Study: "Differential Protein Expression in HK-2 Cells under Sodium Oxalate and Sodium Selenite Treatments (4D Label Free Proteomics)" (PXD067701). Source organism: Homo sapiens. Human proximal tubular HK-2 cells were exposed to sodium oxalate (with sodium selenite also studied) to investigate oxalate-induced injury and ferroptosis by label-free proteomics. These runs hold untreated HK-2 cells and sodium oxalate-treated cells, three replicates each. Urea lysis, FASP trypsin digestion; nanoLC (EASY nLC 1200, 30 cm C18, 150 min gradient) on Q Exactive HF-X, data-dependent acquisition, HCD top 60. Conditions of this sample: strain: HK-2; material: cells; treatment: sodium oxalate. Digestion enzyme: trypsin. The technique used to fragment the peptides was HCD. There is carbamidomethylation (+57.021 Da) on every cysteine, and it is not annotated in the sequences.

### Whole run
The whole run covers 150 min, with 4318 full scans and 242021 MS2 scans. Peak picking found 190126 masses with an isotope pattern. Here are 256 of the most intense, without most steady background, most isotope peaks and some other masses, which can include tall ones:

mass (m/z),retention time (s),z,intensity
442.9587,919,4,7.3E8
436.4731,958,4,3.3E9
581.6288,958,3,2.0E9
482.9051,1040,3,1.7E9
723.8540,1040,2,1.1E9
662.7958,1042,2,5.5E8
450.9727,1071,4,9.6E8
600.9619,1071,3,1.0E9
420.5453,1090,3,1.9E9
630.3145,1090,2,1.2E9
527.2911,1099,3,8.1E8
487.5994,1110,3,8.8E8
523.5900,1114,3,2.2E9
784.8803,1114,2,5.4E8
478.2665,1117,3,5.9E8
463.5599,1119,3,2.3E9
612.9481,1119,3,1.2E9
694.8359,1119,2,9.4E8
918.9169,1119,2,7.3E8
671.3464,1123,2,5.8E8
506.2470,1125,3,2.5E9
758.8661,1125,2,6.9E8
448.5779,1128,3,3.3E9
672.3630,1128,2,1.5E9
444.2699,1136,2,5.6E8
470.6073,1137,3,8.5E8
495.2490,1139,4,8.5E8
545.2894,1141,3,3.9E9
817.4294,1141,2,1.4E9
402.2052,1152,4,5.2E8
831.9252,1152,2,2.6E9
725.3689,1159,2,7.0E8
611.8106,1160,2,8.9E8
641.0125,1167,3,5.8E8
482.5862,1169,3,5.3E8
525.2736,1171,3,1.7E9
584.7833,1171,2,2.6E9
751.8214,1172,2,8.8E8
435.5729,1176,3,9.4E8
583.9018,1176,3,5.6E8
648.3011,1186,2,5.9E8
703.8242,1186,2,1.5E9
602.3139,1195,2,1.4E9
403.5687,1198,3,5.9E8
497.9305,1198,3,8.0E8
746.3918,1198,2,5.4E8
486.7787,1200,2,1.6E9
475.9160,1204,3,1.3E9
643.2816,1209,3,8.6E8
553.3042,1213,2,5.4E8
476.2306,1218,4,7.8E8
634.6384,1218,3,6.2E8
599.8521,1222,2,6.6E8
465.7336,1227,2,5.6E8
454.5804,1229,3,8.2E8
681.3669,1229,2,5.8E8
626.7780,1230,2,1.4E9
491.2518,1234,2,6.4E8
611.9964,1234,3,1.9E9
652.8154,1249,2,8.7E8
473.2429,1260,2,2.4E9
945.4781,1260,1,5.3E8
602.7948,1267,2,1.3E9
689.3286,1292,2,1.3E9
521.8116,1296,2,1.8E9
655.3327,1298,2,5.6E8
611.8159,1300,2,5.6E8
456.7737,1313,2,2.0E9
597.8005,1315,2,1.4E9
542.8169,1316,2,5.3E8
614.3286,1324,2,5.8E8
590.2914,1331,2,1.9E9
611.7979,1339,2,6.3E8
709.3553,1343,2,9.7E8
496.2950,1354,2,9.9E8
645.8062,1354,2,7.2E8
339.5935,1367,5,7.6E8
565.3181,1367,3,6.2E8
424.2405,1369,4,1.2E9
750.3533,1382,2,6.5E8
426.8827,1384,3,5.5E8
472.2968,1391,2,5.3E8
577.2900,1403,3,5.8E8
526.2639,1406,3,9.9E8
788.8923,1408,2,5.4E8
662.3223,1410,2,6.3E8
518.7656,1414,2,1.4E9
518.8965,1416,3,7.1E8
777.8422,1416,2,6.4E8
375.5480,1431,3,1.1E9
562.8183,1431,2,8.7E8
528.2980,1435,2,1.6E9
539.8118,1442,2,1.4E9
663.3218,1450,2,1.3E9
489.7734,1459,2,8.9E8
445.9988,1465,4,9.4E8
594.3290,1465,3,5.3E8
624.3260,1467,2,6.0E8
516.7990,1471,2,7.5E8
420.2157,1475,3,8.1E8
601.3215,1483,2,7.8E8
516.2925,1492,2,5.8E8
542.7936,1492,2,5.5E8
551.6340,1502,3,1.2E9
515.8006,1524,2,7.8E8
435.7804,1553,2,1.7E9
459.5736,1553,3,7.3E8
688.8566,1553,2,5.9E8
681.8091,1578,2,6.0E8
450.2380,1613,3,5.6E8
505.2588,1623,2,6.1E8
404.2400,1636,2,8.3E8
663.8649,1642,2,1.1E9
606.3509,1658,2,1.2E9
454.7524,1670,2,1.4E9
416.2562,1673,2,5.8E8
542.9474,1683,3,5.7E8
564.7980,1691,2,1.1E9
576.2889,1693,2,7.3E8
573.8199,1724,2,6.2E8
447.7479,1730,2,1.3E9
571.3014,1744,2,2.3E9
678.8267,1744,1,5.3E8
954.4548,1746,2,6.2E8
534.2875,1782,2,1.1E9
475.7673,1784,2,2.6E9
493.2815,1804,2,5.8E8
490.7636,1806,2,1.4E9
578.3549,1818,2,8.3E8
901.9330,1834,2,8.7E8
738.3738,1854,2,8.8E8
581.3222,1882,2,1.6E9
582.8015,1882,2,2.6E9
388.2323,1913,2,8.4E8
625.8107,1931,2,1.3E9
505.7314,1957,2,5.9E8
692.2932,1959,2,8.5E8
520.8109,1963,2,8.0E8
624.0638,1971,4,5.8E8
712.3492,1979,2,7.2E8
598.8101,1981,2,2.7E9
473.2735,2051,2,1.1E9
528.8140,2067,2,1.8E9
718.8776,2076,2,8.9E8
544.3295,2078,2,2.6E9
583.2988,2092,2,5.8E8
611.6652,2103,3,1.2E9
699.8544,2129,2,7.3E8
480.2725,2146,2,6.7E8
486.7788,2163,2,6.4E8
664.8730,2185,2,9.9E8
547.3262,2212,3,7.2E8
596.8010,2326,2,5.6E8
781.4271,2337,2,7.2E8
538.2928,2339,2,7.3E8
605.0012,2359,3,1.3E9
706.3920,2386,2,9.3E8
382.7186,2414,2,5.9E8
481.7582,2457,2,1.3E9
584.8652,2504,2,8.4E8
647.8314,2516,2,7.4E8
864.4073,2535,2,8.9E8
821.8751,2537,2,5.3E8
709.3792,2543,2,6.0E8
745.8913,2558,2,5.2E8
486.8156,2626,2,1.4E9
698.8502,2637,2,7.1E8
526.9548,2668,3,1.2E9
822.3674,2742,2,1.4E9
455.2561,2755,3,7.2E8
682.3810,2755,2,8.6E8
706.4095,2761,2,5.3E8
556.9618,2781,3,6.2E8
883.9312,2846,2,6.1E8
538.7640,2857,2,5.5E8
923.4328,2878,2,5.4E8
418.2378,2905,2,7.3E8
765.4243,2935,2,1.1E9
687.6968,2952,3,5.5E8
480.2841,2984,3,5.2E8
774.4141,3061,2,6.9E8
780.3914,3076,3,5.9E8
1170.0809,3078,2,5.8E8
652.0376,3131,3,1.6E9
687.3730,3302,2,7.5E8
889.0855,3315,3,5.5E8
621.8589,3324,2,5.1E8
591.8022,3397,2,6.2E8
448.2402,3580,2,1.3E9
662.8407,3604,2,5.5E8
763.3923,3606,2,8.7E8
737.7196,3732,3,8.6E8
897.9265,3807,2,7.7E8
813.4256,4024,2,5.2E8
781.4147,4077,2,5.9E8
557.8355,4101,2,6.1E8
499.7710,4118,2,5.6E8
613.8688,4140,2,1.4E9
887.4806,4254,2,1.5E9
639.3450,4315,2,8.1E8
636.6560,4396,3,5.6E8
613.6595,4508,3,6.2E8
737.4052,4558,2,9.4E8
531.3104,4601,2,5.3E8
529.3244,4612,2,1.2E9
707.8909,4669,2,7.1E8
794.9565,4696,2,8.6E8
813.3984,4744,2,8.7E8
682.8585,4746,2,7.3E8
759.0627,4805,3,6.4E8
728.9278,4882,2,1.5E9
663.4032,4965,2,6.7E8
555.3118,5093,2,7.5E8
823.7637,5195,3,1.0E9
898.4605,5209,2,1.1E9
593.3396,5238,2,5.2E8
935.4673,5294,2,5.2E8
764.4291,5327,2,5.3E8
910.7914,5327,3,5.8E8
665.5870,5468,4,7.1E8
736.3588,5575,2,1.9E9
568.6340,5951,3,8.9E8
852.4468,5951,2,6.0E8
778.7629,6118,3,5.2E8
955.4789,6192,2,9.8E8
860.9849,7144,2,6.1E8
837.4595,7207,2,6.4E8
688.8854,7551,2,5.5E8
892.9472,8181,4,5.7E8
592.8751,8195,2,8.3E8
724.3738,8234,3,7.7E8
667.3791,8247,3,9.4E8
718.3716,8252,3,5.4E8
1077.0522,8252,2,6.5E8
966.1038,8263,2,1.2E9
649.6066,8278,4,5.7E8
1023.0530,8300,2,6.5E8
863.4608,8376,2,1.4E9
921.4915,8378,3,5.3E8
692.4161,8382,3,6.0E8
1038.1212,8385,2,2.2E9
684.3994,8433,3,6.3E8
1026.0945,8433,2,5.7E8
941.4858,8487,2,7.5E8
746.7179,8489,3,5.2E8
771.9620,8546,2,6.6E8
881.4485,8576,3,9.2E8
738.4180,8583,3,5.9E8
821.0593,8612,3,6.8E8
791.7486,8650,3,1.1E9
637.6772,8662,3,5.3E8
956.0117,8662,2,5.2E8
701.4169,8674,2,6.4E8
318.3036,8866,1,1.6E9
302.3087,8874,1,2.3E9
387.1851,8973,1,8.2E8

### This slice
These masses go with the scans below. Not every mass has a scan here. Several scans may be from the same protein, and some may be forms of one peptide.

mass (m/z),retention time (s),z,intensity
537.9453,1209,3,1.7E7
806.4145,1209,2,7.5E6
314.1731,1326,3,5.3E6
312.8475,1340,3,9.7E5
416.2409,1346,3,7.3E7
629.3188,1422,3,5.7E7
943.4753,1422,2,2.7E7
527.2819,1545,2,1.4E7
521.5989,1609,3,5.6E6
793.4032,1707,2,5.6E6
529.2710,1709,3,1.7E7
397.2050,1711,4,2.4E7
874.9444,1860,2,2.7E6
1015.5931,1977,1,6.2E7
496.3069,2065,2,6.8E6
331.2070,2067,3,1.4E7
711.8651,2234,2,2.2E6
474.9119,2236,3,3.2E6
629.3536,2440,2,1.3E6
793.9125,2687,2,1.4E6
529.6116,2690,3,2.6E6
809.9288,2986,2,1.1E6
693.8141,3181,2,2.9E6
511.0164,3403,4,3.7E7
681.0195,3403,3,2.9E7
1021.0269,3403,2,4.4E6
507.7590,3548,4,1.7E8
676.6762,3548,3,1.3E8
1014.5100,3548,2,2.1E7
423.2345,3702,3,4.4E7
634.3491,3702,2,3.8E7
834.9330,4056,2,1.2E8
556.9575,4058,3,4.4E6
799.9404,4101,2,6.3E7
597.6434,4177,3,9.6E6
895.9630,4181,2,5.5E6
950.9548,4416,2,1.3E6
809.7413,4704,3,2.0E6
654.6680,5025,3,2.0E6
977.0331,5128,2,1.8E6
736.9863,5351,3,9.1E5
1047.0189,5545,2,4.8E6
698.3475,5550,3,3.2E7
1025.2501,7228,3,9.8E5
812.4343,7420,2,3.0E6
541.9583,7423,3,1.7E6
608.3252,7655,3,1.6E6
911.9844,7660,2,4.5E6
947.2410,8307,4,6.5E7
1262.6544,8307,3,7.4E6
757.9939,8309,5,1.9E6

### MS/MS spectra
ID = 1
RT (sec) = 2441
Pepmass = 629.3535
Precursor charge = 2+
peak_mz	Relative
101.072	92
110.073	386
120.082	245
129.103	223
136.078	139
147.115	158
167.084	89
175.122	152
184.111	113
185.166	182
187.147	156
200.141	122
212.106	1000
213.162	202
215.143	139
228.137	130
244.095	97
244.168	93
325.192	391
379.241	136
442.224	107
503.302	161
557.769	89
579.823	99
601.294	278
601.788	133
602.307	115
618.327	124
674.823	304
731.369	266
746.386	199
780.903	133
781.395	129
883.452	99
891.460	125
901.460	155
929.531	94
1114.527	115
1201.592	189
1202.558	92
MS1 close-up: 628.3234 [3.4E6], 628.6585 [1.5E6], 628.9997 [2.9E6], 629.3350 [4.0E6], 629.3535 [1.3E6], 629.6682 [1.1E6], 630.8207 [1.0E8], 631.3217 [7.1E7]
Putative peptide: VPAVDISSSLGGR
Probability correct: 45%
Runners-up: VLIGENEKAER (15%); none of these (40%)
Another sequence also explains some of the peaks.
Assigned peaks under the best match: [(175.12, "y1"), (891.46, "y9")]

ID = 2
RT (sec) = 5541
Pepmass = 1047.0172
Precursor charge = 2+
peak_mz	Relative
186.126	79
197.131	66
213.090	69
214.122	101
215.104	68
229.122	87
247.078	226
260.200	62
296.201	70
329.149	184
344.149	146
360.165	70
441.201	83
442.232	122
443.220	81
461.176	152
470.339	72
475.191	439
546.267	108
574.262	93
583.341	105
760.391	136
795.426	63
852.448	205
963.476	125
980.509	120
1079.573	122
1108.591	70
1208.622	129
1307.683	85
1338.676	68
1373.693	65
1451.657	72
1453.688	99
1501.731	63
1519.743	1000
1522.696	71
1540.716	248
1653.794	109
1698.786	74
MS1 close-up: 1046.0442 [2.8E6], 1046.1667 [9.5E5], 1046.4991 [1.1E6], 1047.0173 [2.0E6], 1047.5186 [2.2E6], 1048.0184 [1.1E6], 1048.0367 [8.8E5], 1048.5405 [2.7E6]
Putative peptide: MDIDVPDVEVQGPDWHLK
Probability correct: 99%
Runners-up: none
Assigned peaks: [(197.13, "internal VP"), (213.09, "internal PD"), (215.10, "internal DV"), (229.12, "internal DI"), (247.08, "b2"), (260.20, "y2"), (344.15, "internal DID"), (360.17, "b3"), (441.20, "internal PDVE"), (443.22, "internal DIDV"), (475.19, "b4"), (546.27, "a5"), (574.26, "b5"), (583.34, "y4"), (760.39, "y13^2"), (795.43, "y6"), (852.45, "y7"), (963.48, "y8-NH3"), (980.51, "y8"), (1079.57, "y9"), (1208.62, "y10"), (1307.68, "y11")]

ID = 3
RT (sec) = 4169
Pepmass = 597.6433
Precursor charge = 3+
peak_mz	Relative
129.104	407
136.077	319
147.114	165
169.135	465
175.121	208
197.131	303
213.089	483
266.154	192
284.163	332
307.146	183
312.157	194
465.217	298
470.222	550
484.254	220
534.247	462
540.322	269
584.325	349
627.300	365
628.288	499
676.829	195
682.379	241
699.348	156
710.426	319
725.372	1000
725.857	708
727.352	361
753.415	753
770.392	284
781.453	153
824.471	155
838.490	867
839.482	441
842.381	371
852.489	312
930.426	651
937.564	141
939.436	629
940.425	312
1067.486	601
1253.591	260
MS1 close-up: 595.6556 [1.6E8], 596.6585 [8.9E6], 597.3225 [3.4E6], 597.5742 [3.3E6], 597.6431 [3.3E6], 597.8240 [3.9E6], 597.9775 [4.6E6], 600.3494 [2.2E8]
Putative peptide: GFGHIGIAVPDVYSACK
Probability correct: 99%
Runners-up: none
Assigned peaks: [(129.10, "y1-H2O"), (136.08, "Y immonium"), (147.11, "y1"), (307.15, "y2"), (312.16, "internal VPD"), (465.22, "y4"), (470.22, "y8^2"), (628.29, "y5"), (682.38, "b7"), (727.35, "y6"), (753.42, "b8"), (842.38, "y7"), (852.49, "b9"), (939.44, "y8")]

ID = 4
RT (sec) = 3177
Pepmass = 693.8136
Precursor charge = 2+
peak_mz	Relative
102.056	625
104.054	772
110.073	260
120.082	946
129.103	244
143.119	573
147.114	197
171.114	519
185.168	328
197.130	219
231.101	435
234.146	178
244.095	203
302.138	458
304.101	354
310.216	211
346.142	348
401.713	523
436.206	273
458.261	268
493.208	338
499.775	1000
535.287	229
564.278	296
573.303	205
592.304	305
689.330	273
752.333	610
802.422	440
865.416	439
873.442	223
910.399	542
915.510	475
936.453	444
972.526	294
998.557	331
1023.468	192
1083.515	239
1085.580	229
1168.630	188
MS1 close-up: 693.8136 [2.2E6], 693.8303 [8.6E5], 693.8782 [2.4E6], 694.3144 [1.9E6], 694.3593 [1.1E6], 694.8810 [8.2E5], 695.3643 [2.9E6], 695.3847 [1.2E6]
Putative peptide: DGMFAICGVSDSK
Probability correct: 99%
Runners-up: none
Assigned peaks: [(104.05, "M immonium"), (120.08, "F immonium"), (129.10, "y1-H2O"), (147.11, "y1"), (234.15, "y2"), (302.14, "internal VSD"), (304.10, "b3"), (436.21, "y4"), (535.29, "y5"), (592.30, "y6"), (752.33, "y7"), (865.42, "y8"), (936.45, "y9"), (1083.52, "y10")]

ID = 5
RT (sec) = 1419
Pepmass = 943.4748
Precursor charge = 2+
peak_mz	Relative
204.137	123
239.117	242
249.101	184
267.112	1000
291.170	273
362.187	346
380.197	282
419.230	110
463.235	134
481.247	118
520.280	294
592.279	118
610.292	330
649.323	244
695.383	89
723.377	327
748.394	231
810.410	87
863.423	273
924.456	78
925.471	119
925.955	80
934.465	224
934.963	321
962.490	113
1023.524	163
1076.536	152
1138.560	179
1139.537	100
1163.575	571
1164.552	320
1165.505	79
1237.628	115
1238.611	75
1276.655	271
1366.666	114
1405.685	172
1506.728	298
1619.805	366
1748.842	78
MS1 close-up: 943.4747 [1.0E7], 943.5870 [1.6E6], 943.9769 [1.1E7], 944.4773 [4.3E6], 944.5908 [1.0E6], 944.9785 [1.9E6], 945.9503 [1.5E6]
Putative peptide: HELTEISNVDVETQSGK
Probability correct: 99%
Runners-up: none
Assigned peaks: [(204.14, "y2"), (239.12, "a2"), (249.10, "b2-H2O"), (267.11, "b2"), (291.17, "y3"), (362.19, "b3-H2O"), (380.20, "b3"), (419.23, "y4"), (463.24, "b4-H2O"), (481.25, "b4"), (520.28, "y5"), (592.28, "b5-H2O"), (610.29, "b5"), (649.32, "y6"), (695.38, "a6"), (723.38, "b6"), (748.39, "y7"), (810.41, "b7"), (863.42, "y8"), (924.46, "b8"), (934.47, "parent-H2O^2"), (934.96, "parent-NH3^2"), (962.49, "y9"), (1023.52, "b9"), (1076.54, "y10"), (1138.56, "b10"), (1163.58, "y11"), (1237.63, "b11"), (1276.66, "y12"), (1366.67, "b12")]

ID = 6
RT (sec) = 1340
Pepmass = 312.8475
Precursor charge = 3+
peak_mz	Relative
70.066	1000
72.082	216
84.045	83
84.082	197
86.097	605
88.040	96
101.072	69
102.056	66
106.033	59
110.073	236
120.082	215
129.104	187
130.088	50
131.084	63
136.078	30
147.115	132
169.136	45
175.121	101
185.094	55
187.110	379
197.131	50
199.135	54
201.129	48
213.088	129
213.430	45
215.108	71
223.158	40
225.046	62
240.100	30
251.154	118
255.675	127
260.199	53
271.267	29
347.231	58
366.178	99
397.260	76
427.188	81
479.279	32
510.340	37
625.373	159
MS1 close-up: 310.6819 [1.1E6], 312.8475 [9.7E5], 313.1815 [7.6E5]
Putative peptide: PDVDLHLK
Probability correct: 99%
Runners-up: none
Assigned peaks: [(70.07, "P immonium"), (72.08, "V immonium"), (84.08, "K-NH3 immonium"), (86.10, "L/I immonium"), (88.04, "D immonium"), (110.07, "H immonium"), (129.10, "y1-H2O"), (130.09, "y1-NH3"), (147.12, "y1"), (185.09, "a2"), (199.14, "y3^2"), (213.09, "b2"), (223.16, "internal LH-CO"), (251.15, "internal LH"), (255.68, "y4^2"), (260.20, "y2"), (366.18, "internal DLH"), (397.26, "y3"), (427.19, "b4"), (510.34, "y4"), (625.37, "y5")]

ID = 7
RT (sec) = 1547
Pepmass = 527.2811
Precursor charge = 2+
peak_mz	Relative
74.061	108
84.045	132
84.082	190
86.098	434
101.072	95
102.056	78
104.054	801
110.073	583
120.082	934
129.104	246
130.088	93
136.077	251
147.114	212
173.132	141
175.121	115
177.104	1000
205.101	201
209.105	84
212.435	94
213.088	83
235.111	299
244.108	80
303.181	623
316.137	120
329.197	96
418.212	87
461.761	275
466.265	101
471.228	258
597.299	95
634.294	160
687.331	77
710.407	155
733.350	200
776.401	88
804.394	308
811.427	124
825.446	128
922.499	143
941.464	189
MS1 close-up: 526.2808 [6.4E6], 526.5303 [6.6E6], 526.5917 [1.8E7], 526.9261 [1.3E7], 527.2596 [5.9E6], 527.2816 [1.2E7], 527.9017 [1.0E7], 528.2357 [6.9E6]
Putative peptide: MPDVDLHVK
Probability correct: 75%
Runners-up: none of these (25%)
Assigned peaks: [(84.08, "K-NH3 immonium"), (86.10, "L/I immonium"), (104.05, "M immonium"), (110.07, "H immonium"), (130.09, "y1-NH3"), (147.11, "y1"), (316.14, "a3"), (461.76, "y8^2"), (710.41, "y6"), (825.45, "y7"), (922.50, "y8")]

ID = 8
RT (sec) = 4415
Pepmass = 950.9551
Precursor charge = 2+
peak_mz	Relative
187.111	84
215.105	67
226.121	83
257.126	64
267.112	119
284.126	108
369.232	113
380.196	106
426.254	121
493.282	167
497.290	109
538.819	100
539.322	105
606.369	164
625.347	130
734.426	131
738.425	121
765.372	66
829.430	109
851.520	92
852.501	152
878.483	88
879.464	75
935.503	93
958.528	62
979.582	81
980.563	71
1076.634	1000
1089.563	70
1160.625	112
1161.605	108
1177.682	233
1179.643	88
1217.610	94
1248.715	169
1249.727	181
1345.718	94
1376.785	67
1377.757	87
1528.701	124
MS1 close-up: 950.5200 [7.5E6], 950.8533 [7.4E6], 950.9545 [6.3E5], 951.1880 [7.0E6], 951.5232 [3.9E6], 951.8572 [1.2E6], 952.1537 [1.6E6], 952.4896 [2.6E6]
Putative peptide: DVSAPDVEMQGPDWNLK
Probability correct: 60%
Runners-up: none of these (40%)
Assigned peaks: [(187.11, "a2"), (215.11, "b2"), (284.13, "b3-H2O"), (829.43, "y7"), (1528.70, "y13")]

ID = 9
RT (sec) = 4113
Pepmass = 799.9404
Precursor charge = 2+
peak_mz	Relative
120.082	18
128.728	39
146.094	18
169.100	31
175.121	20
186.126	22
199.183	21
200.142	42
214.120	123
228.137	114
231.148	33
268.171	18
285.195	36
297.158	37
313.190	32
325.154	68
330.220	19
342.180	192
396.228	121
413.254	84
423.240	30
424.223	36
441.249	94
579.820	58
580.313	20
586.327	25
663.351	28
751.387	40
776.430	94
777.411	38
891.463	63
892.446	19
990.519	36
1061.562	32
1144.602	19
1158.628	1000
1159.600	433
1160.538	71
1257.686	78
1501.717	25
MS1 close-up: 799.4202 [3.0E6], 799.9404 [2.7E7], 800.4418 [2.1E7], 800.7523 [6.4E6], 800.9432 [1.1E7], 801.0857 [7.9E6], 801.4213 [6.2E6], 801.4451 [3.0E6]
Putative peptide: GGVQVPAVDISSSLGGR
Probability correct: 99%
Runners-up: none
Assigned peaks: [(169.10, "internal PA"), (175.12, "y1"), (186.13, "a3"), (200.14, "internal VQ-CO"), (214.12, "b3"), (228.14, "internal VQ"), (325.15, "b4-NH3"), (342.18, "b4"), (396.23, "internal QVPA"), (413.25, "a5"), (423.24, "b5-H2O"), (424.22, "b5-NH3"), (441.25, "b5"), (579.82, "y12^2"), (663.35, "y7"), (776.43, "y8"), (891.46, "y9"), (990.52, "y10"), (1061.56, "y11"), (1158.63, "y12"), (1257.69, "y13")]

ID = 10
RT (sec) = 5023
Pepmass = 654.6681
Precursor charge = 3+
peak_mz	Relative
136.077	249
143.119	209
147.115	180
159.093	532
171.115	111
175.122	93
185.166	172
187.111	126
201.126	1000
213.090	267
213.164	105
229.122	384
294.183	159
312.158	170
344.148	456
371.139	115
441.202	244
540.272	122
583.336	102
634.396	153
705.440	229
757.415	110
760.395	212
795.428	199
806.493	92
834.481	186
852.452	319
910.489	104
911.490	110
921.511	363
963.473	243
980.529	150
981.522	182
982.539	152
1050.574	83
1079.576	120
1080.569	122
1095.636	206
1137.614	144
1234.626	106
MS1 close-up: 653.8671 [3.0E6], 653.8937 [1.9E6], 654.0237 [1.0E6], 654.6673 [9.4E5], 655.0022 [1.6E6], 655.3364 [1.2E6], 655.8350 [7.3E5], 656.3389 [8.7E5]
Against scan 2, this peptide measures about 131.04 Da lighter. Recurring here: that scan's y4, y6, y7, y9 and y13^2. Shifted by that mass: scan 2's b3 to 229.12 (b2 here), b4 to 344.15 (b3 here).
Putative peptide: DIDVPDVEVQGPDWHLK
Probability correct: 99%
Runners-up: none
Assigned peaks: [(147.12, "y1"), (159.09, "W immonium"), (201.13, "a2"), (213.09, "internal PD"), (229.12, "b2"), (312.16, "internal DVP"), (344.15, "b3"), (441.20, "internal PDVE"), (540.27, "b5"), (583.34, "y4"), (760.40, "y13^2"), (795.43, "y6"), (852.45, "y7"), (963.47, "y8-NH3"), (1079.58, "y9")]

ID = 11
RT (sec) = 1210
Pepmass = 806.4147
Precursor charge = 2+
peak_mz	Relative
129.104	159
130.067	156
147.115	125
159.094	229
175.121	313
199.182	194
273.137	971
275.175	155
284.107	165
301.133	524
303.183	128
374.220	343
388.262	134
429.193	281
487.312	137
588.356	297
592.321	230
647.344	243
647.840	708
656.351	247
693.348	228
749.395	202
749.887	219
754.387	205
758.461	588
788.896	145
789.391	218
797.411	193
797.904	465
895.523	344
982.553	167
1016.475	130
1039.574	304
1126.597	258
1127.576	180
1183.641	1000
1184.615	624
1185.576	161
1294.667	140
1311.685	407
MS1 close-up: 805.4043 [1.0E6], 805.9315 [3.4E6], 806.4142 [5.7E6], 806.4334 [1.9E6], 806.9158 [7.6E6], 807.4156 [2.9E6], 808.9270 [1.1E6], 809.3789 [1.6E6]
Putative peptide: NWQGSGSHGLTIAQR
Probability correct: 99%
Runners-up: none
Assigned peaks: [(159.09, "W immonium"), (175.12, "y1"), (273.14, "a2"), (284.11, "b2-NH3"), (301.13, "b2"), (303.18, "y2"), (374.22, "y3"), (429.19, "b3"), (588.36, "y5"), (592.32, "y12^2"), (647.34, "y13-H2O^2"), (647.84, "y13-NH3^2"), (656.35, "y13^2"), (749.40, "y14^2"), (758.46, "y7"), (797.41, "parent-H2O^2"), (797.90, "parent-NH3^2"), (895.52, "y8"), (982.55, "y9"), (1039.57, "y10"), (1183.64, "y12"), (1294.67, "y13-NH3"), (1311.69, "y13")]

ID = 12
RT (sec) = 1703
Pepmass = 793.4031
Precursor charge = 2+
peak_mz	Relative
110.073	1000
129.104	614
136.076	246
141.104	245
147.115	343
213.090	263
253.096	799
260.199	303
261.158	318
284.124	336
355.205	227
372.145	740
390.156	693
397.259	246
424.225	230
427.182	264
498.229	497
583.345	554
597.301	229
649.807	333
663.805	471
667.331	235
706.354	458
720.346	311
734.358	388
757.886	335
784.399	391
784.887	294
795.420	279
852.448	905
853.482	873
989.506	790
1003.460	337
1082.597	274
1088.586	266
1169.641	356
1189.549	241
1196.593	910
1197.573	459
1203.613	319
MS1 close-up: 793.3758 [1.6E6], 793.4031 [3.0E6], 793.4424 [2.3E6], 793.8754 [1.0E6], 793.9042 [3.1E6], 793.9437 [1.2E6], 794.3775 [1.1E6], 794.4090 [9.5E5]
Putative peptide: APDVDVHGPDWHLK
Probability correct: 99%
Runners-up: none
Assigned peaks: [(110.07, "H immonium"), (129.10, "y1-H2O"), (141.10, "a2"), (147.12, "y1"), (213.09, "internal PD"), (260.20, "y2"), (284.12, "b3"), (397.26, "y3"), (498.23, "b5"), (583.35, "y4"), (597.30, "b6"), (663.81, "b12^2"), (720.35, "b13^2"), (734.36, "b7"), (757.89, "y13^2"), (784.40, "parent-H2O^2"), (784.89, "parent-NH3^2"), (795.42, "y6"), (852.45, "y7"), (989.51, "y8"), (1003.46, "b10"), (1088.59, "y9"), (1189.55, "b11"), (1203.61, "y10")]

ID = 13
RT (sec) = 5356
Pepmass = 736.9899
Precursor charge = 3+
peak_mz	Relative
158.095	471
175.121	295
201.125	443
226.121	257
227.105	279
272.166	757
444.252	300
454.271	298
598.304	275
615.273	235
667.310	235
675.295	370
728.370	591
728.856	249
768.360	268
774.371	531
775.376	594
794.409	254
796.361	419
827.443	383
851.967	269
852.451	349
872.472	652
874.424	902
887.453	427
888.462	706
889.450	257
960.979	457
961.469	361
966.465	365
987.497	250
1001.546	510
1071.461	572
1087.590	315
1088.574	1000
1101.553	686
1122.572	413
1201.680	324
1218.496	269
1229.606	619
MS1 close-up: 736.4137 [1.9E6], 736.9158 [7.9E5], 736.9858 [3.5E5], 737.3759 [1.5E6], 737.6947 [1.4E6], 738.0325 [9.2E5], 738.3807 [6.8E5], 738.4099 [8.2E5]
Putative peptide: HSFTMAMNAFGDMTSEEFR
Probability correct: 90%
Runners-up: none
Assigned peaks: [(158.10, "y1-NH3"), (175.12, "y1"), (226.12, "y3^2"), (667.31, "y5"), (675.30, "b6"), (768.36, "y6"), (1071.46, "y9")]
Looks chimeric with: DKQNIFEFFER [z=2] - y4 598.30, y7 987.50, y8 1101.55, y9 1229.61

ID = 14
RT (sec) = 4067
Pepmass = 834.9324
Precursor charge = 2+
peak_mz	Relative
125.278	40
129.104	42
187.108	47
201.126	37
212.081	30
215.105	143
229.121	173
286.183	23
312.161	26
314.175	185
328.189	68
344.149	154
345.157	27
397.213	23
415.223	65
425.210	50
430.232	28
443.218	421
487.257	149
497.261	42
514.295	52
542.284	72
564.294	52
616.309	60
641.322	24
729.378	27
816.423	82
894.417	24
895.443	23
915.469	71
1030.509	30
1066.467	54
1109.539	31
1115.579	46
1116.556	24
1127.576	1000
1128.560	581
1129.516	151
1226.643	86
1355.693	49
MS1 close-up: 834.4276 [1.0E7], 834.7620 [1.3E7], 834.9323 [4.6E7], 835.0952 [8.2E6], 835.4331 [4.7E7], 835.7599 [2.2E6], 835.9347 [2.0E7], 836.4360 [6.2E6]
Putative peptide: VDVEVPDVSLEGPEGK
Probability correct: 99%
Runners-up: none
Assigned peaks: [(129.10, "y1-H2O"), (187.11, "a2"), (201.13, "internal SL"), (215.11, "b2"), (229.12, "internal VE"), (286.18, "a3"), (312.16, "internal VPD"), (314.18, "b3"), (328.19, "internal VEV"), (344.15, "internal DVE"), (397.21, "internal LEGP"), (415.22, "a4"), (425.21, "b4-H2O"), (430.23, "y4"), (443.22, "b4"), (487.26, "y5"), (514.30, "a5"), (542.28, "b5"), (564.29, "y11^2"), (616.31, "y6"), (641.32, "internal PDVSLE"), (729.38, "y7"), (816.42, "y8"), (915.47, "y9"), (1030.51, "y10"), (1109.54, "y11-H2O"), (1127.58, "y11"), (1226.64, "y12"), (1355.69, "y13")]

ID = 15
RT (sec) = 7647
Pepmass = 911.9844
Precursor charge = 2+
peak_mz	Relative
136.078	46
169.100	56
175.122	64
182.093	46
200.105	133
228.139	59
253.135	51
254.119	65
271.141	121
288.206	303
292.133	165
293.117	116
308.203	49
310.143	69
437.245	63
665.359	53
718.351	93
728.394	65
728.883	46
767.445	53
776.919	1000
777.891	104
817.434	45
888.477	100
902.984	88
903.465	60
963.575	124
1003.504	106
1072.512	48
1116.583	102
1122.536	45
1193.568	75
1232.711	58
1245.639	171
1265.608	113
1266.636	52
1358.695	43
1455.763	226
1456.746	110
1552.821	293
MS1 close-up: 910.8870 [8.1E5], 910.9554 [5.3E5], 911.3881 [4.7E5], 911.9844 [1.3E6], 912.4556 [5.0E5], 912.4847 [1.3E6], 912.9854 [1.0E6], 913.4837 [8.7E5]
Putative peptide: QAAPPIELDAVWEDIR
Probability correct: 99%
Runners-up: none
Assigned peaks: [(169.10, "internal AP"), (175.12, "y1"), (182.09, "b2-H2O"), (200.11, "b2"), (253.14, "b3-H2O"), (254.12, "b3-NH3"), (271.14, "b3"), (288.21, "y2"), (308.20, "internal PPI"), (437.25, "internal PPIE"), (665.36, "internal PPIELD"), (718.35, "y5"), (728.39, "y12^2"), (776.92, "y13^2"), (817.43, "y6"), (888.48, "y7"), (902.98, "parent-H2O^2"), (903.47, "parent-NH3^2"), (1003.50, "y8"), (1116.58, "y9"), (1245.64, "y10"), (1358.70, "y11"), (1455.76, "y12"), (1552.82, "y13")]

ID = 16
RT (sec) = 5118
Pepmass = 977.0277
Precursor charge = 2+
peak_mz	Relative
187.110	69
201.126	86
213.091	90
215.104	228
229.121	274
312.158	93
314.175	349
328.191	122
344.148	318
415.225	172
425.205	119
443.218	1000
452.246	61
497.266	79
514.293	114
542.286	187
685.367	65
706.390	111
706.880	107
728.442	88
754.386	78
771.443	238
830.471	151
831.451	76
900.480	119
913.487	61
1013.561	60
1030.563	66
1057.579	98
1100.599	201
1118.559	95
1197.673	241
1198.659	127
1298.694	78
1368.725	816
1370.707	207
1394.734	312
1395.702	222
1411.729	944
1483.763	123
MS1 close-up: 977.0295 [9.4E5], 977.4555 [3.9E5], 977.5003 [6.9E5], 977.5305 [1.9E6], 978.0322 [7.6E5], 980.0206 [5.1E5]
Putative peptide: VDVEVPDVSLEGPEGK[+43.0058]LK
Probability correct: 30%
Runners-up: VDVEVPDVSLEGPEGKLK[+43.0058] (5%); none of these (65%)
The peaks do not settle the modification site.
Assigned peaks under the best match: [(187.11, "a2"), (201.13, "internal SL"), (215.10, "b2"), (229.12, "internal VE"), (312.16, "internal VPD"), (314.18, "b3"), (328.19, "internal VEV"), (344.15, "internal DVE"), (425.21, "b4-H2O"), (443.22, "b4"), (514.29, "a5"), (542.29, "b5"), (706.39, "y13^2"), (771.44, "y7"), (900.48, "y8"), (1013.56, "y9"), (1100.60, "y10"), (1394.73, "y13-NH3"), (1411.73, "y13")]

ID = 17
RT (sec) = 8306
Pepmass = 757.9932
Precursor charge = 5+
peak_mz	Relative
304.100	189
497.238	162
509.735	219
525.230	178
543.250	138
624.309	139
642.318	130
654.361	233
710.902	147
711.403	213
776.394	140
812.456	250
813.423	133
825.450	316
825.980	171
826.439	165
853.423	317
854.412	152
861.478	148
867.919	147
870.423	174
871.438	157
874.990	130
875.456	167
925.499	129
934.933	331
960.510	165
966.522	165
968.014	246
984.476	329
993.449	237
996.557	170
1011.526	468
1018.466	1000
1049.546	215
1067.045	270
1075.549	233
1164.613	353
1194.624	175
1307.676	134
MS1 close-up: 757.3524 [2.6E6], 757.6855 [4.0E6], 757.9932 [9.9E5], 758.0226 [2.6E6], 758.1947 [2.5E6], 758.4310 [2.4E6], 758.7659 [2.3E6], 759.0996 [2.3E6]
Putative peptide: EGDQIVGATIYFDNLQSGEVTQLLNTMGHHTVGLK
Probability correct: 90%
Runners-up: none
Assigned peaks: [(525.23, "b5-H2O"), (543.25, "b5"), (624.31, "b6-H2O"), (642.32, "b6"), (654.36, "y12^2"), (710.90, "y13^2"), (711.40, "y13^2 M+1"), (825.45, "y15^2"), (853.42, "b9-H2O"), (854.41, "b9-NH3"), (871.44, "b9"), (874.99, "y16^2"), (968.01, "y18^2"), (1011.53, "y19^2"), (1067.05, "y20-NH3^2"), (1075.55, "y20^2"), (1194.62, "y11"), (1307.68, "y12")]

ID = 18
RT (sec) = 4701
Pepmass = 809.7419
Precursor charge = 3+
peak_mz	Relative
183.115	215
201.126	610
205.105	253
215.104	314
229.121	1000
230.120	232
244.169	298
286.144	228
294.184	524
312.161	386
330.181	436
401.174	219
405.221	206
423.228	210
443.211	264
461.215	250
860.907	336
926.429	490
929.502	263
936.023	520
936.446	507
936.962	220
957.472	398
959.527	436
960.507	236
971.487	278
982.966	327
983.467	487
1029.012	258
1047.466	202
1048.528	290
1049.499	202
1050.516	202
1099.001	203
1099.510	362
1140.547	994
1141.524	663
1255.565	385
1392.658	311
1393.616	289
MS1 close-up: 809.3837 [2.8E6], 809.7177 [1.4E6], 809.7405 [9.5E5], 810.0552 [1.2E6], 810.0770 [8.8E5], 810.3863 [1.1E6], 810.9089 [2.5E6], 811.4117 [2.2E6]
Putative peptide: no confident match

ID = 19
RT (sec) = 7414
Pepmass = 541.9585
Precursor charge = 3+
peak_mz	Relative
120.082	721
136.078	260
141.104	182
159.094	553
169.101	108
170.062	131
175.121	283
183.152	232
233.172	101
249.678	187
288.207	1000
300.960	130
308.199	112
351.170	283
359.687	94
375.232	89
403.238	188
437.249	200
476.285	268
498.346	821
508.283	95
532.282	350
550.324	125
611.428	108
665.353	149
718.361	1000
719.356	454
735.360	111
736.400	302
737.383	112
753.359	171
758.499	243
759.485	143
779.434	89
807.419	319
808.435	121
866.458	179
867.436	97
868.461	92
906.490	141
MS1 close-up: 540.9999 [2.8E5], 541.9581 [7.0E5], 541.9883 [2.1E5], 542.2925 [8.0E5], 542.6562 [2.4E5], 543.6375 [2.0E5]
Against scan 15, this peptide measures about 199.10 Da lighter. The peaks in common include scan 15's y1, y2 and y5.
Putative peptide: APPIELDAVWEDIR
Probability correct: 99%
Runners-up: none
Assigned peaks: [(141.10, "a2"), (159.09, "W immonium"), (169.10, "b2"), (175.12, "y1"), (288.21, "y2"), (308.20, "internal PPI"), (351.17, "y5-NH3^2"), (359.69, "y5^2"), (403.24, "y3"), (508.28, "b5"), (532.28, "y4"), (718.36, "y5"), (736.40, "b7"), (807.42, "b8"), (906.49, "b9")]

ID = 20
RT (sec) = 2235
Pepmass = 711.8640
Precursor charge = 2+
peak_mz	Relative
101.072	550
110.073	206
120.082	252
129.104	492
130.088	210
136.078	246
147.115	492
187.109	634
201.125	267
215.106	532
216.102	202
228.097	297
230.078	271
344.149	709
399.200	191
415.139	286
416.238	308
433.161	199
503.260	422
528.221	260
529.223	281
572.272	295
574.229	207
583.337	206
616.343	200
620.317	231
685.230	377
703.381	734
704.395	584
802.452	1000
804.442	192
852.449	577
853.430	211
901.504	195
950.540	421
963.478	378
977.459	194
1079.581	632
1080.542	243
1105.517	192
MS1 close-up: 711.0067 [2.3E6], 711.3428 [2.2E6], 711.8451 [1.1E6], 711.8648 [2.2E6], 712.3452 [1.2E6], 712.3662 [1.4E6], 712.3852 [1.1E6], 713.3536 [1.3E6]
Against scan 10, this peptide measures about 539.27 Da lighter. Shared peaks include scan 10's y1, y4, y7 and y9.
Putative peptide: DVEVQGPDWHLK
Probability correct: 85%
Runners-up: none of these (15%)
Assigned peaks: [(101.07, "Q immonium"), (110.07, "H immonium"), (129.10, "y1-H2O"), (130.09, "y1-NH3"), (147.12, "y1"), (187.11, "a2"), (215.11, "b2"), (344.15, "b3"), (583.34, "y4"), (852.45, "y7"), (963.48, "y8-NH3"), (1079.58, "y9")]

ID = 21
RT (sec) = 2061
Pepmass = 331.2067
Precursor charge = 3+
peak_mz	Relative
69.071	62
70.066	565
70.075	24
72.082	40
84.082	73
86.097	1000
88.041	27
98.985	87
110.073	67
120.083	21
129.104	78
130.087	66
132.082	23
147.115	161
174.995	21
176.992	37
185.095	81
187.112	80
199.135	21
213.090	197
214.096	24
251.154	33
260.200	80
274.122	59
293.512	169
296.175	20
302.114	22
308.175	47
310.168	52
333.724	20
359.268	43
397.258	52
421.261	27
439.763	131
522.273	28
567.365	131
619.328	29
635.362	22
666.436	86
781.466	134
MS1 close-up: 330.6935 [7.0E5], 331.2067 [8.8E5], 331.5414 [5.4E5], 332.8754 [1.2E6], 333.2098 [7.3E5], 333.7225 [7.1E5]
Putative peptide: IPDVGLHLK
Probability correct: 99%
Runners-up: none
Assigned peaks: [(70.07, "P immonium"), (72.08, "V immonium"), (84.08, "K-NH3 immonium"), (86.10, "L/I immonium"), (88.04, "D immonium"), (110.07, "H immonium"), (129.10, "y1-H2O"), (130.09, "y1-NH3"), (147.12, "y1"), (185.10, "internal PD-CO"), (199.14, "y3^2"), (213.09, "internal PD"), (214.10, "internal PD M+1"), (251.15, "internal LH"), (260.20, "y2"), (293.51, "y8^3"), (308.18, "internal GLH"), (333.72, "y6^2"), (397.26, "y3"), (421.26, "internal GLHL"), (439.76, "y8^2"), (567.37, "y5"), (619.33, "internal PDVGLH"), (666.44, "y6"), (781.47, "y7")]

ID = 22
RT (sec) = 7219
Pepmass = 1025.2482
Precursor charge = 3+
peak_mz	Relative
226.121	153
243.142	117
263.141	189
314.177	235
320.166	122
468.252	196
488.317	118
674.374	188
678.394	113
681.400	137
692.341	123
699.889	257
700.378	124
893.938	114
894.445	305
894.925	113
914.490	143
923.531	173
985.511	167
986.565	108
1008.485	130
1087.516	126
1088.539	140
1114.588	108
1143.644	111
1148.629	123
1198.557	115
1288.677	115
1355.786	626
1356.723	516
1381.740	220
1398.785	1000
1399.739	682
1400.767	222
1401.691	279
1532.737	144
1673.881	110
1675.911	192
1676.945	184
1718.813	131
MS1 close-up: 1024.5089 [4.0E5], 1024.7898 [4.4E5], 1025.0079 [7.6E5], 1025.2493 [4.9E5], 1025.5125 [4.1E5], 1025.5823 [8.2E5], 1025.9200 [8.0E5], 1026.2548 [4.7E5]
Putative peptide: GGKPGLTIQAPQLEVSVPSANIEGLEGKLK[+43.0058]
Probability correct: 30%
Runners-up: none of these (70%)
Assigned peaks: [(226.12, "b3-NH3"), (243.14, "b3"), (488.32, "y4"), (699.89, "y13^2"), (923.53, "b10"), (1143.64, "y10"), (1148.63, "b12"), (1381.74, "y13-NH3"), (1398.79, "y13"), (1675.91, "b17")]

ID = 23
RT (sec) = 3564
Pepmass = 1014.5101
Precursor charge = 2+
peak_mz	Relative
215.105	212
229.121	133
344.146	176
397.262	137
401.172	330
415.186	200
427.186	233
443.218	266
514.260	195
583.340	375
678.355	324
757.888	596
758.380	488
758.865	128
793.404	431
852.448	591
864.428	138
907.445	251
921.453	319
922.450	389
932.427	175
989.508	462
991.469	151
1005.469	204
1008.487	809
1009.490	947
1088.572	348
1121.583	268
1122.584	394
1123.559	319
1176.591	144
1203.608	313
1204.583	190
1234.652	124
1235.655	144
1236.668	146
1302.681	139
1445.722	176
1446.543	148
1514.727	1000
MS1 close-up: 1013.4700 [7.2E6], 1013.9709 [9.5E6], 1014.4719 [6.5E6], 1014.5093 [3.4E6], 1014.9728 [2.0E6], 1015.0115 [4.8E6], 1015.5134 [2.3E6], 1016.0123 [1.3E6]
Against scan 12, this peptide measures about 442.21 Da heavier. Shared peaks include scan 12's y3, y4, y7, y8, y9, y10 and y13^2. Moved by the same mass: that scan's b7 to 1176.59 (b11 here).
Putative peptide: VDIDAPDVDVHGPDWHLK
Probability correct: 99%
Runners-up: none
Assigned peaks: [(215.11, "b2"), (229.12, "internal DI"), (397.26, "y3"), (415.19, "internal DIDA"), (427.19, "internal PDVD"), (443.22, "b4"), (514.26, "b5"), (583.34, "y4"), (757.89, "y13^2"), (793.40, "y14^2"), (852.45, "y7"), (907.45, "y16^2"), (989.51, "y8"), (1088.57, "y9"), (1176.59, "b11"), (1203.61, "y10"), (1302.68, "y11"), (1514.73, "y13")]

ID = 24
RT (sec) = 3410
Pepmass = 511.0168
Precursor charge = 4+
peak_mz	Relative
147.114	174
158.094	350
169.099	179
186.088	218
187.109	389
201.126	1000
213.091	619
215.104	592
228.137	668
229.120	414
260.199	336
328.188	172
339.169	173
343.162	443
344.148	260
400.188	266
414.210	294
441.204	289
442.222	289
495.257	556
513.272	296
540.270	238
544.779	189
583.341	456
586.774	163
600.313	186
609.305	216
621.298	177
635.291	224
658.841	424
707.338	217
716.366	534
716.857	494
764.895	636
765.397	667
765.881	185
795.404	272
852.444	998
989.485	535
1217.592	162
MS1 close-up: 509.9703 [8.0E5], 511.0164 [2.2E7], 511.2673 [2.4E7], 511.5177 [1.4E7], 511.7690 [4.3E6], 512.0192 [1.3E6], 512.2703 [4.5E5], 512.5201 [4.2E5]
Putative peptide: VDINAPDVEVHGPDWHLK
Probability correct: 99%
Runners-up: none
Assigned peaks: [(147.11, "y1"), (158.09, "internal NA-CO"), (169.10, "internal AP"), (186.09, "internal NA"), (187.11, "a2"), (201.13, "internal DI-CO"), (215.10, "b2"), (228.14, "internal IN"), (229.12, "internal DI"), (260.20, "y2"), (328.19, "b3"), (343.16, "internal DIN"), (344.15, "internal DVE"), (441.20, "internal PDVE"), (442.22, "b4"), (495.26, "y8^2"), (513.27, "b5"), (540.27, "internal PDVEV"), (544.78, "y9^2"), (583.34, "y4"), (586.77, "b11-NH3^2"), (600.31, "y10-H2O^2"), (609.31, "y10^2"), (658.84, "y11^2"), (707.34, "b7-H2O"), (716.37, "y12^2"), (764.90, "y13^2"), (765.40, "y13^2 M+1"), (795.40, "y6"), (852.44, "y7"), (989.49, "y8"), (1217.59, "y10")]

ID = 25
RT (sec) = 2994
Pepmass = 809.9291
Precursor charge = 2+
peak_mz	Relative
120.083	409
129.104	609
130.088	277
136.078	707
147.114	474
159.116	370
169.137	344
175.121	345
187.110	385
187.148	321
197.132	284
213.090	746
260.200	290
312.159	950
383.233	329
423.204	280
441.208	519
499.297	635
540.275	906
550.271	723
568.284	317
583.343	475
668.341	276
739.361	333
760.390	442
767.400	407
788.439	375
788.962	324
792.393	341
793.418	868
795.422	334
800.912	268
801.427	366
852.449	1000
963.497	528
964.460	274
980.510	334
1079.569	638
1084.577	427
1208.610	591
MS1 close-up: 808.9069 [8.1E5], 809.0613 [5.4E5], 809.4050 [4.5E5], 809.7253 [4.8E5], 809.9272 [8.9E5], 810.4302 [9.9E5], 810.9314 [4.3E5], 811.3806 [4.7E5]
Relative to scan 20, the neutral mass is about 196.13 Da heavier. Recurring here: scan 20's y1, y4, y7 and y9. Moved by the same mass: that scan's b3 to 540.28 (b5 here).
Putative peptide: VPDVEVQGPDWHLK
Probability correct: 99%
Runners-up: none
Assigned peaks: [(129.10, "y1-H2O"), (130.09, "y1-NH3"), (147.11, "y1"), (169.14, "a2"), (197.13, "b2"), (213.09, "internal PD"), (260.20, "y2"), (312.16, "b3"), (540.28, "b5"), (583.34, "y4"), (760.39, "y13^2"), (767.40, "b7"), (795.42, "y6"), (800.91, "parent-H2O^2"), (852.45, "y7"), (980.51, "y8"), (1079.57, "y9"), (1208.61, "y10")]

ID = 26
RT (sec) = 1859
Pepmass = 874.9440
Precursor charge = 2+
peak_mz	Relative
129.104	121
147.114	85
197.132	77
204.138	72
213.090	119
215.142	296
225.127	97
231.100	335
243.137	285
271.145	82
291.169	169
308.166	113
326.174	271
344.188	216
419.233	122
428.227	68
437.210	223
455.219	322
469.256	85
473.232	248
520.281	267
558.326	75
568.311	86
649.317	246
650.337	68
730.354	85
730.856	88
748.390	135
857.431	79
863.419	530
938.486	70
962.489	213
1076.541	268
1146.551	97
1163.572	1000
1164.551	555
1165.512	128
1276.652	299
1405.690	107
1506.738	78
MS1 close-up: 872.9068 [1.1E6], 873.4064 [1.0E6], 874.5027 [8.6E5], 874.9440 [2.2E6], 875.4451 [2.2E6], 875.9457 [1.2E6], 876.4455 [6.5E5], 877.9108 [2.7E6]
Compared with scan 5, this peptide measures about 137.06 Da lighter. Recurring here: that scan's y5, y6, y7, y8, y9, y10, y11 and y12. Shifted by that mass: scan 5's b3 to 243.14 (b2 here), b4 to 344.19 (b3 here), b5 to 473.23 (b4 here).
Putative peptide: ELTEISNVDVETQSGK
Probability correct: 99%
Runners-up: none
Assigned peaks: [(129.10, "y1-H2O"), (147.11, "y1"), (204.14, "y2"), (213.09, "internal TE-H2O"), (215.14, "a2"), (225.13, "b2-H2O"), (231.10, "internal TE"), (243.14, "b2"), (291.17, "y3"), (326.17, "b3-H2O"), (344.19, "b3"), (419.23, "y4"), (455.22, "b4-H2O"), (473.23, "b4"), (520.28, "y5"), (568.31, "b5-H2O"), (649.32, "y6"), (748.39, "y7"), (863.42, "y8"), (962.49, "y9"), (1076.54, "y10"), (1146.55, "y11-NH3"), (1163.57, "y11"), (1276.65, "y12"), (1405.69, "y13"), (1506.74, "y14")]

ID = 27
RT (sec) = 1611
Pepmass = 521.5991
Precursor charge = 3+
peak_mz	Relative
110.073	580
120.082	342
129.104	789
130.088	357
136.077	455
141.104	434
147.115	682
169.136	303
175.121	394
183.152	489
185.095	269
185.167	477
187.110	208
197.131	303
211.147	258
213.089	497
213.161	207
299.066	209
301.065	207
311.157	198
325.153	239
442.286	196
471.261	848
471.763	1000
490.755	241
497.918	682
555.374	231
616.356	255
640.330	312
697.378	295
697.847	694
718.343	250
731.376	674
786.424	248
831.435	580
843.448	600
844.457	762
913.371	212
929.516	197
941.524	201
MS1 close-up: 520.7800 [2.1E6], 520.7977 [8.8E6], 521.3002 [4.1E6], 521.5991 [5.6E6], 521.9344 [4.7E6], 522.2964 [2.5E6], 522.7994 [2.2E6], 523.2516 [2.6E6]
Putative peptide: APDVEAHGPEWNLK
Probability correct: 90%
Runners-up: none
Assigned peaks: [(110.07, "H immonium"), (129.10, "y1-H2O"), (130.09, "y1-NH3"), (141.10, "a2"), (147.12, "y1"), (490.76, "y8^2"), (497.92, "y13^3"), (640.33, "y11^2"), (697.85, "y12^2"), (786.42, "y6"), (843.45, "y7")]

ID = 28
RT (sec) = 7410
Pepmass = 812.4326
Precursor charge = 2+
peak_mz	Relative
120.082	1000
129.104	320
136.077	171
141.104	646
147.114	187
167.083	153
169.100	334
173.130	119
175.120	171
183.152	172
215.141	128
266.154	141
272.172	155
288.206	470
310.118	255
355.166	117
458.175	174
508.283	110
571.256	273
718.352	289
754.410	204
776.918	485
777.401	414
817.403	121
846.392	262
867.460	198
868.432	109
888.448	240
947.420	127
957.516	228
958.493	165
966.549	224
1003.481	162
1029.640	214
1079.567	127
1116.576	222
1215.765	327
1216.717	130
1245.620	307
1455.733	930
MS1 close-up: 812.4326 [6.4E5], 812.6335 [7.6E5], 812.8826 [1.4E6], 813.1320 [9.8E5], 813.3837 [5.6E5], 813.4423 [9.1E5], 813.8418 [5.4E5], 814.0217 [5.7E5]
Same neutral mass as scan 19, in a different charge state and at about the same time. The peaks in common include that scan's b2, b5, y1, y2 and y5.
Putative peptide: APPIELDAVWEDIR
Probability correct: 99%
Runners-up: none
Assigned peaks: [(141.10, "a2"), (169.10, "b2"), (175.12, "y1"), (266.15, "b3"), (288.21, "y2"), (508.28, "b5"), (718.35, "y5"), (776.92, "y13^2"), (888.45, "y7"), (1003.48, "y8"), (1116.58, "y9"), (1245.62, "y10"), (1455.73, "y12")]

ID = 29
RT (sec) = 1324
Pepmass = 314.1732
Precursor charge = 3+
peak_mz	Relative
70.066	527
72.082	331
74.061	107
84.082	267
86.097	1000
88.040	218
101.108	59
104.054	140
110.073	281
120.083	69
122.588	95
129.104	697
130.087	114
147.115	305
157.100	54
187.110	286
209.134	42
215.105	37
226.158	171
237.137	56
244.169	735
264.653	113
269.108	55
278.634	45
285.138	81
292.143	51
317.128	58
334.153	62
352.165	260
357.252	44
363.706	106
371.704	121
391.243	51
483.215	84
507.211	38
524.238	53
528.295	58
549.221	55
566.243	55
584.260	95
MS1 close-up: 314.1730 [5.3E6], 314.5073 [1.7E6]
Putative peptide: DVHMTLPK
Probability correct: 95%
Runners-up: none
Assigned peaks: [(70.07, "P immonium"), (72.08, "V immonium"), (74.06, "y1^2"), (84.08, "K-NH3 immonium"), (86.10, "L/I immonium"), (88.04, "a1"), (101.11, "K immonium"), (104.05, "M immonium"), (110.07, "H immonium"), (122.59, "y2^2"), (129.10, "y1-H2O"), (130.09, "y1-NH3"), (147.12, "y1"), (187.11, "a2"), (215.11, "b2"), (226.16, "y2-H2O"), (237.14, "internal VH"), (244.17, "y2"), (269.11, "internal HM"), (334.15, "b3-H2O"), (352.17, "b3"), (357.25, "y3"), (363.71, "y6^2"), (566.24, "b5-H2O"), (584.26, "b5")]

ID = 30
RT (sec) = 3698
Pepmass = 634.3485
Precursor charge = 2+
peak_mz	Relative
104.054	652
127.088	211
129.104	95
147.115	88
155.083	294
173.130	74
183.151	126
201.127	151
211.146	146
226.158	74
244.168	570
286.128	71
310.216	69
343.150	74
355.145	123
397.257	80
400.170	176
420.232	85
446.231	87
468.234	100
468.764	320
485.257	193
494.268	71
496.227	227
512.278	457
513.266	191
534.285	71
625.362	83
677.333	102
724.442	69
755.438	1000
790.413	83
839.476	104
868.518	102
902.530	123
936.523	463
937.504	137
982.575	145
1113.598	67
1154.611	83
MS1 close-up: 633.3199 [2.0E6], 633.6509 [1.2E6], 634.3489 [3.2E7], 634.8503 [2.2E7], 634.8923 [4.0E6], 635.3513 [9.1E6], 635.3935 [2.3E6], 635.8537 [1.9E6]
Relative to scan 6, this peptide measures about 331.16 Da heavier. Recurring here: that scan's y1, y3 and y5.
Putative peptide: ISMPDVDLHLK
Probability correct: 99%
Runners-up: none
Assigned peaks: [(104.05, "M immonium"), (129.10, "y1-H2O"), (147.12, "y1"), (173.13, "a2"), (201.13, "b2"), (397.26, "y3"), (420.23, "y7^2"), (468.76, "y8^2"), (534.29, "y9^2"), (625.36, "y5"), (677.33, "internal PDVDLH"), (724.44, "y6"), (839.48, "y7"), (936.52, "y8"), (1154.61, "y10")]

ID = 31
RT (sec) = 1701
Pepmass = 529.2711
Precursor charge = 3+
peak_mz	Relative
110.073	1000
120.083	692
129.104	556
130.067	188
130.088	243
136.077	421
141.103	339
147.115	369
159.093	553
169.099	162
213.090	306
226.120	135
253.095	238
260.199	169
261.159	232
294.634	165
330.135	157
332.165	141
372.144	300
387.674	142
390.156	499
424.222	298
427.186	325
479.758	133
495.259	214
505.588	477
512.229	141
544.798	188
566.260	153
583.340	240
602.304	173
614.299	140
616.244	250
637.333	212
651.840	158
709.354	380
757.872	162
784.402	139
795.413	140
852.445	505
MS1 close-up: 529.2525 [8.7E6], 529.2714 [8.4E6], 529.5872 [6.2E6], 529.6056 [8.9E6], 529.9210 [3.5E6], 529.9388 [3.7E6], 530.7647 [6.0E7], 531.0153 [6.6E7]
The same neutral mass as scan 12, at another charge and at about the same time. Recurring here: scan 12's y1, y2, y4 and y7.
Putative peptide: APDVDVHGPDWHLK
Probability correct: 99%
Runners-up: none
Assigned peaks: [(110.07, "H immonium"), (129.10, "y1-H2O"), (130.09, "y1-NH3"), (141.10, "a2"), (147.12, "y1"), (159.09, "W immonium"), (169.10, "b2"), (213.09, "internal PD"), (260.20, "y2"), (330.14, "internal DVD"), (427.19, "internal PDVD"), (495.26, "y8^2"), (505.59, "y13^3"), (544.80, "y9^2"), (583.34, "y4"), (602.30, "y10^2"), (651.84, "y11^2"), (709.35, "y12^2"), (852.45, "y7")]

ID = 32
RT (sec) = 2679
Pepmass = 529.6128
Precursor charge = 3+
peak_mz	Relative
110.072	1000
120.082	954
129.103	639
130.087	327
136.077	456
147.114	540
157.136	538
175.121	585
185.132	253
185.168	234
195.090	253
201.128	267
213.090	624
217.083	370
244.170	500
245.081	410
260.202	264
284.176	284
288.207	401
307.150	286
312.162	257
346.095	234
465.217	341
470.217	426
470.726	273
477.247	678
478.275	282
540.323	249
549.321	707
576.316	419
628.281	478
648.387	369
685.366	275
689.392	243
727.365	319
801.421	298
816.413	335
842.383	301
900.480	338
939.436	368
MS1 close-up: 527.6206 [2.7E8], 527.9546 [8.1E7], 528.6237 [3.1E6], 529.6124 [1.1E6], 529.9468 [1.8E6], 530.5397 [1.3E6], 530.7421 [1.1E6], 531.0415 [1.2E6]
Compared with scan 3, the neutral mass is about 204.09 Da lighter. Recurring here: scan 3's y1, y2, y4, y5, y7, y8 and y8^2. Shifted by that mass: scan 3's b7 to 478.28 (b5 here), b8 to 549.32 (b6 here), b9 to 648.39 (b7 here).
Putative peptide: GHIGIAVPDVYSACK
Probability correct: 99%
Runners-up: none
Assigned peaks: [(110.07, "H immonium"), (129.10, "y1-H2O"), (130.09, "y1-NH3"), (136.08, "Y immonium"), (147.11, "y1"), (195.09, "b2"), (307.15, "y2"), (312.16, "internal VPD"), (465.22, "y4"), (470.22, "y8^2"), (478.28, "b5"), (549.32, "b6"), (628.28, "y5"), (648.39, "b7"), (842.38, "y7"), (939.44, "y8")]

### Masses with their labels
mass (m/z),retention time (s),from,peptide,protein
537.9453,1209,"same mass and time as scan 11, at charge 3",NWQGSGSHGLTIAQR,AHNAK
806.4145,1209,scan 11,NWQGSGSHGLTIAQR,AHNAK
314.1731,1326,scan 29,DVHMTLPK,AHNAK
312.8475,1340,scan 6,PDVDLHLK,AHNAK
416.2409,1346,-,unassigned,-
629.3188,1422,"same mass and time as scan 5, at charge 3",HELTEISNVDVETQSGK,AHNAK
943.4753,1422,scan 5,HELTEISNVDVETQSGK,AHNAK
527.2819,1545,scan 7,MPDVDLHVK (uncertain),"AHNAK, if the peptide is right"
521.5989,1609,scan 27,APDVEAHGPEWNLK,AHNAK
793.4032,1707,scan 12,APDVDVHGPDWHLK,AHNAK
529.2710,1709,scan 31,APDVDVHGPDWHLK,AHNAK
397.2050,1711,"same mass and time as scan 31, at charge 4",APDVDVHGPDWHLK,AHNAK
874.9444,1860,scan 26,ELTEISNVDVETQSGK,AHNAK
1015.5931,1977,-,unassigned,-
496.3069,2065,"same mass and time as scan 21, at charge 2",IPDVGLHLK,AHNAK
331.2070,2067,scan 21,IPDVGLHLK,AHNAK
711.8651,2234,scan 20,DVEVQGPDWHLK,AHNAK
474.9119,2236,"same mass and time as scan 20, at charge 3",DVEVQGPDWHLK,AHNAK
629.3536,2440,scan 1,VPAVDISSSLGGR (only a guess),"AHNAK, if the peptide is right"
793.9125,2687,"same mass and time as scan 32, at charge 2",GHIGIAVPDVYSACK,GLO1
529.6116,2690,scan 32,GHIGIAVPDVYSACK,GLO1
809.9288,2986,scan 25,VPDVEVQGPDWHLK,AHNAK
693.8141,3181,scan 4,DGMFAICGVSDSK,HARS1
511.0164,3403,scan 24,VDINAPDVEVHGPDWHLK,AHNAK
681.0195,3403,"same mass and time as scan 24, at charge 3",VDINAPDVEVHGPDWHLK,AHNAK
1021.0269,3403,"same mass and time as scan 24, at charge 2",VDINAPDVEVHGPDWHLK,AHNAK
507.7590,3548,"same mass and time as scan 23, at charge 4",VDIDAPDVDVHGPDWHLK,AHNAK
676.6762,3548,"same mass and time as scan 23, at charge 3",VDIDAPDVDVHGPDWHLK,AHNAK
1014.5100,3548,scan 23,VDIDAPDVDVHGPDWHLK,AHNAK
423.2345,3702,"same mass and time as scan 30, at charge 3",ISMPDVDLHLK,AHNAK
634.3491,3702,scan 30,ISMPDVDLHLK,AHNAK
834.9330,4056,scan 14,VDVEVPDVSLEGPEGK,AHNAK
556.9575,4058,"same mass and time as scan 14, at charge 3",VDVEVPDVSLEGPEGK,AHNAK
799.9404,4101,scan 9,GGVQVPAVDISSSLGGR,AHNAK
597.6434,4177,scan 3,GFGHIGIAVPDVYSACK,GLO1
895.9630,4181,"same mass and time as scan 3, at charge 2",GFGHIGIAVPDVYSACK,GLO1
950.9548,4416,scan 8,DVSAPDVEMQGPDWNLK (uncertain),"AHNAK, if the peptide is right"
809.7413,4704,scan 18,unassigned,-
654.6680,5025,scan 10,DIDVPDVEVQGPDWHLK,AHNAK
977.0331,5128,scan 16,VDVEVPDVSLEGPEGK[+43.0058]LK (only a guess),"AHNAK, if the peptide is right"
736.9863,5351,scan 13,HSFTMAMNAFGDMTSEEFR,CTSL
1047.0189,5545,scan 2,MDIDVPDVEVQGPDWHLK,AHNAK
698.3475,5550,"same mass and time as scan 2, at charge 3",MDIDVPDVEVQGPDWHLK,AHNAK
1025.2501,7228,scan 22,GGKPGLTIQAPQLEVSVPSANIEGLEGKLK[+43.0058] (only a guess),"AHNAK, if the peptide is right"
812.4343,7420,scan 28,APPIELDAVWEDIR,PRPF40A
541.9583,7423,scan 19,APPIELDAVWEDIR,PRPF40A
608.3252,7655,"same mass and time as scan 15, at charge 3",QAAPPIELDAVWEDIR,PRPF40A
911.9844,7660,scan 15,QAAPPIELDAVWEDIR,PRPF40A
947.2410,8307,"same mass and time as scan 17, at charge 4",EGDQIVGATIYFDNLQSGEVTQLLNTMGHHTVGLK,AHNAK
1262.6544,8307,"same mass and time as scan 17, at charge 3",EGDQIVGATIYFDNLQSGEVTQLLNTMGHHTVGLK,AHNAK
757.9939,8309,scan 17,EGDQIVGATIYFDNLQSGEVTQLLNTMGHHTVGLK,AHNAK

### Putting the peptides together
- Scans 2, 5, 6, 9, 10, 11, 12, 14, 17, 20, 21, 23, 24, 25, 26, 27, 29, 30 and 31: 18 peptides of Neuroblast differentiation-associated protein AHNAK (AHNAK, Q09666). These scans cover residues 14-28, 51-85, 187-203, 271-287, 614-627, 647-654, 731-748, 818-828, 859-876, 1290-1305, 1453-1461 and 1492-1509 of its 5890 residues. Scans 1, 7, 8, 16 and 22 may belong here too.
- Scans 3 and 32: 2 peptides of Lactoylglutathione lyase (GLO1, Q04760). These scans cover residues 124-140 of its 184 residues.
- Scans 15, 19 and 28: 2 peptides of Pre-mRNA-processing factor 40 homolog A (PRPF40A, O75400). These scans cover residues 756-771 of its 957 residues.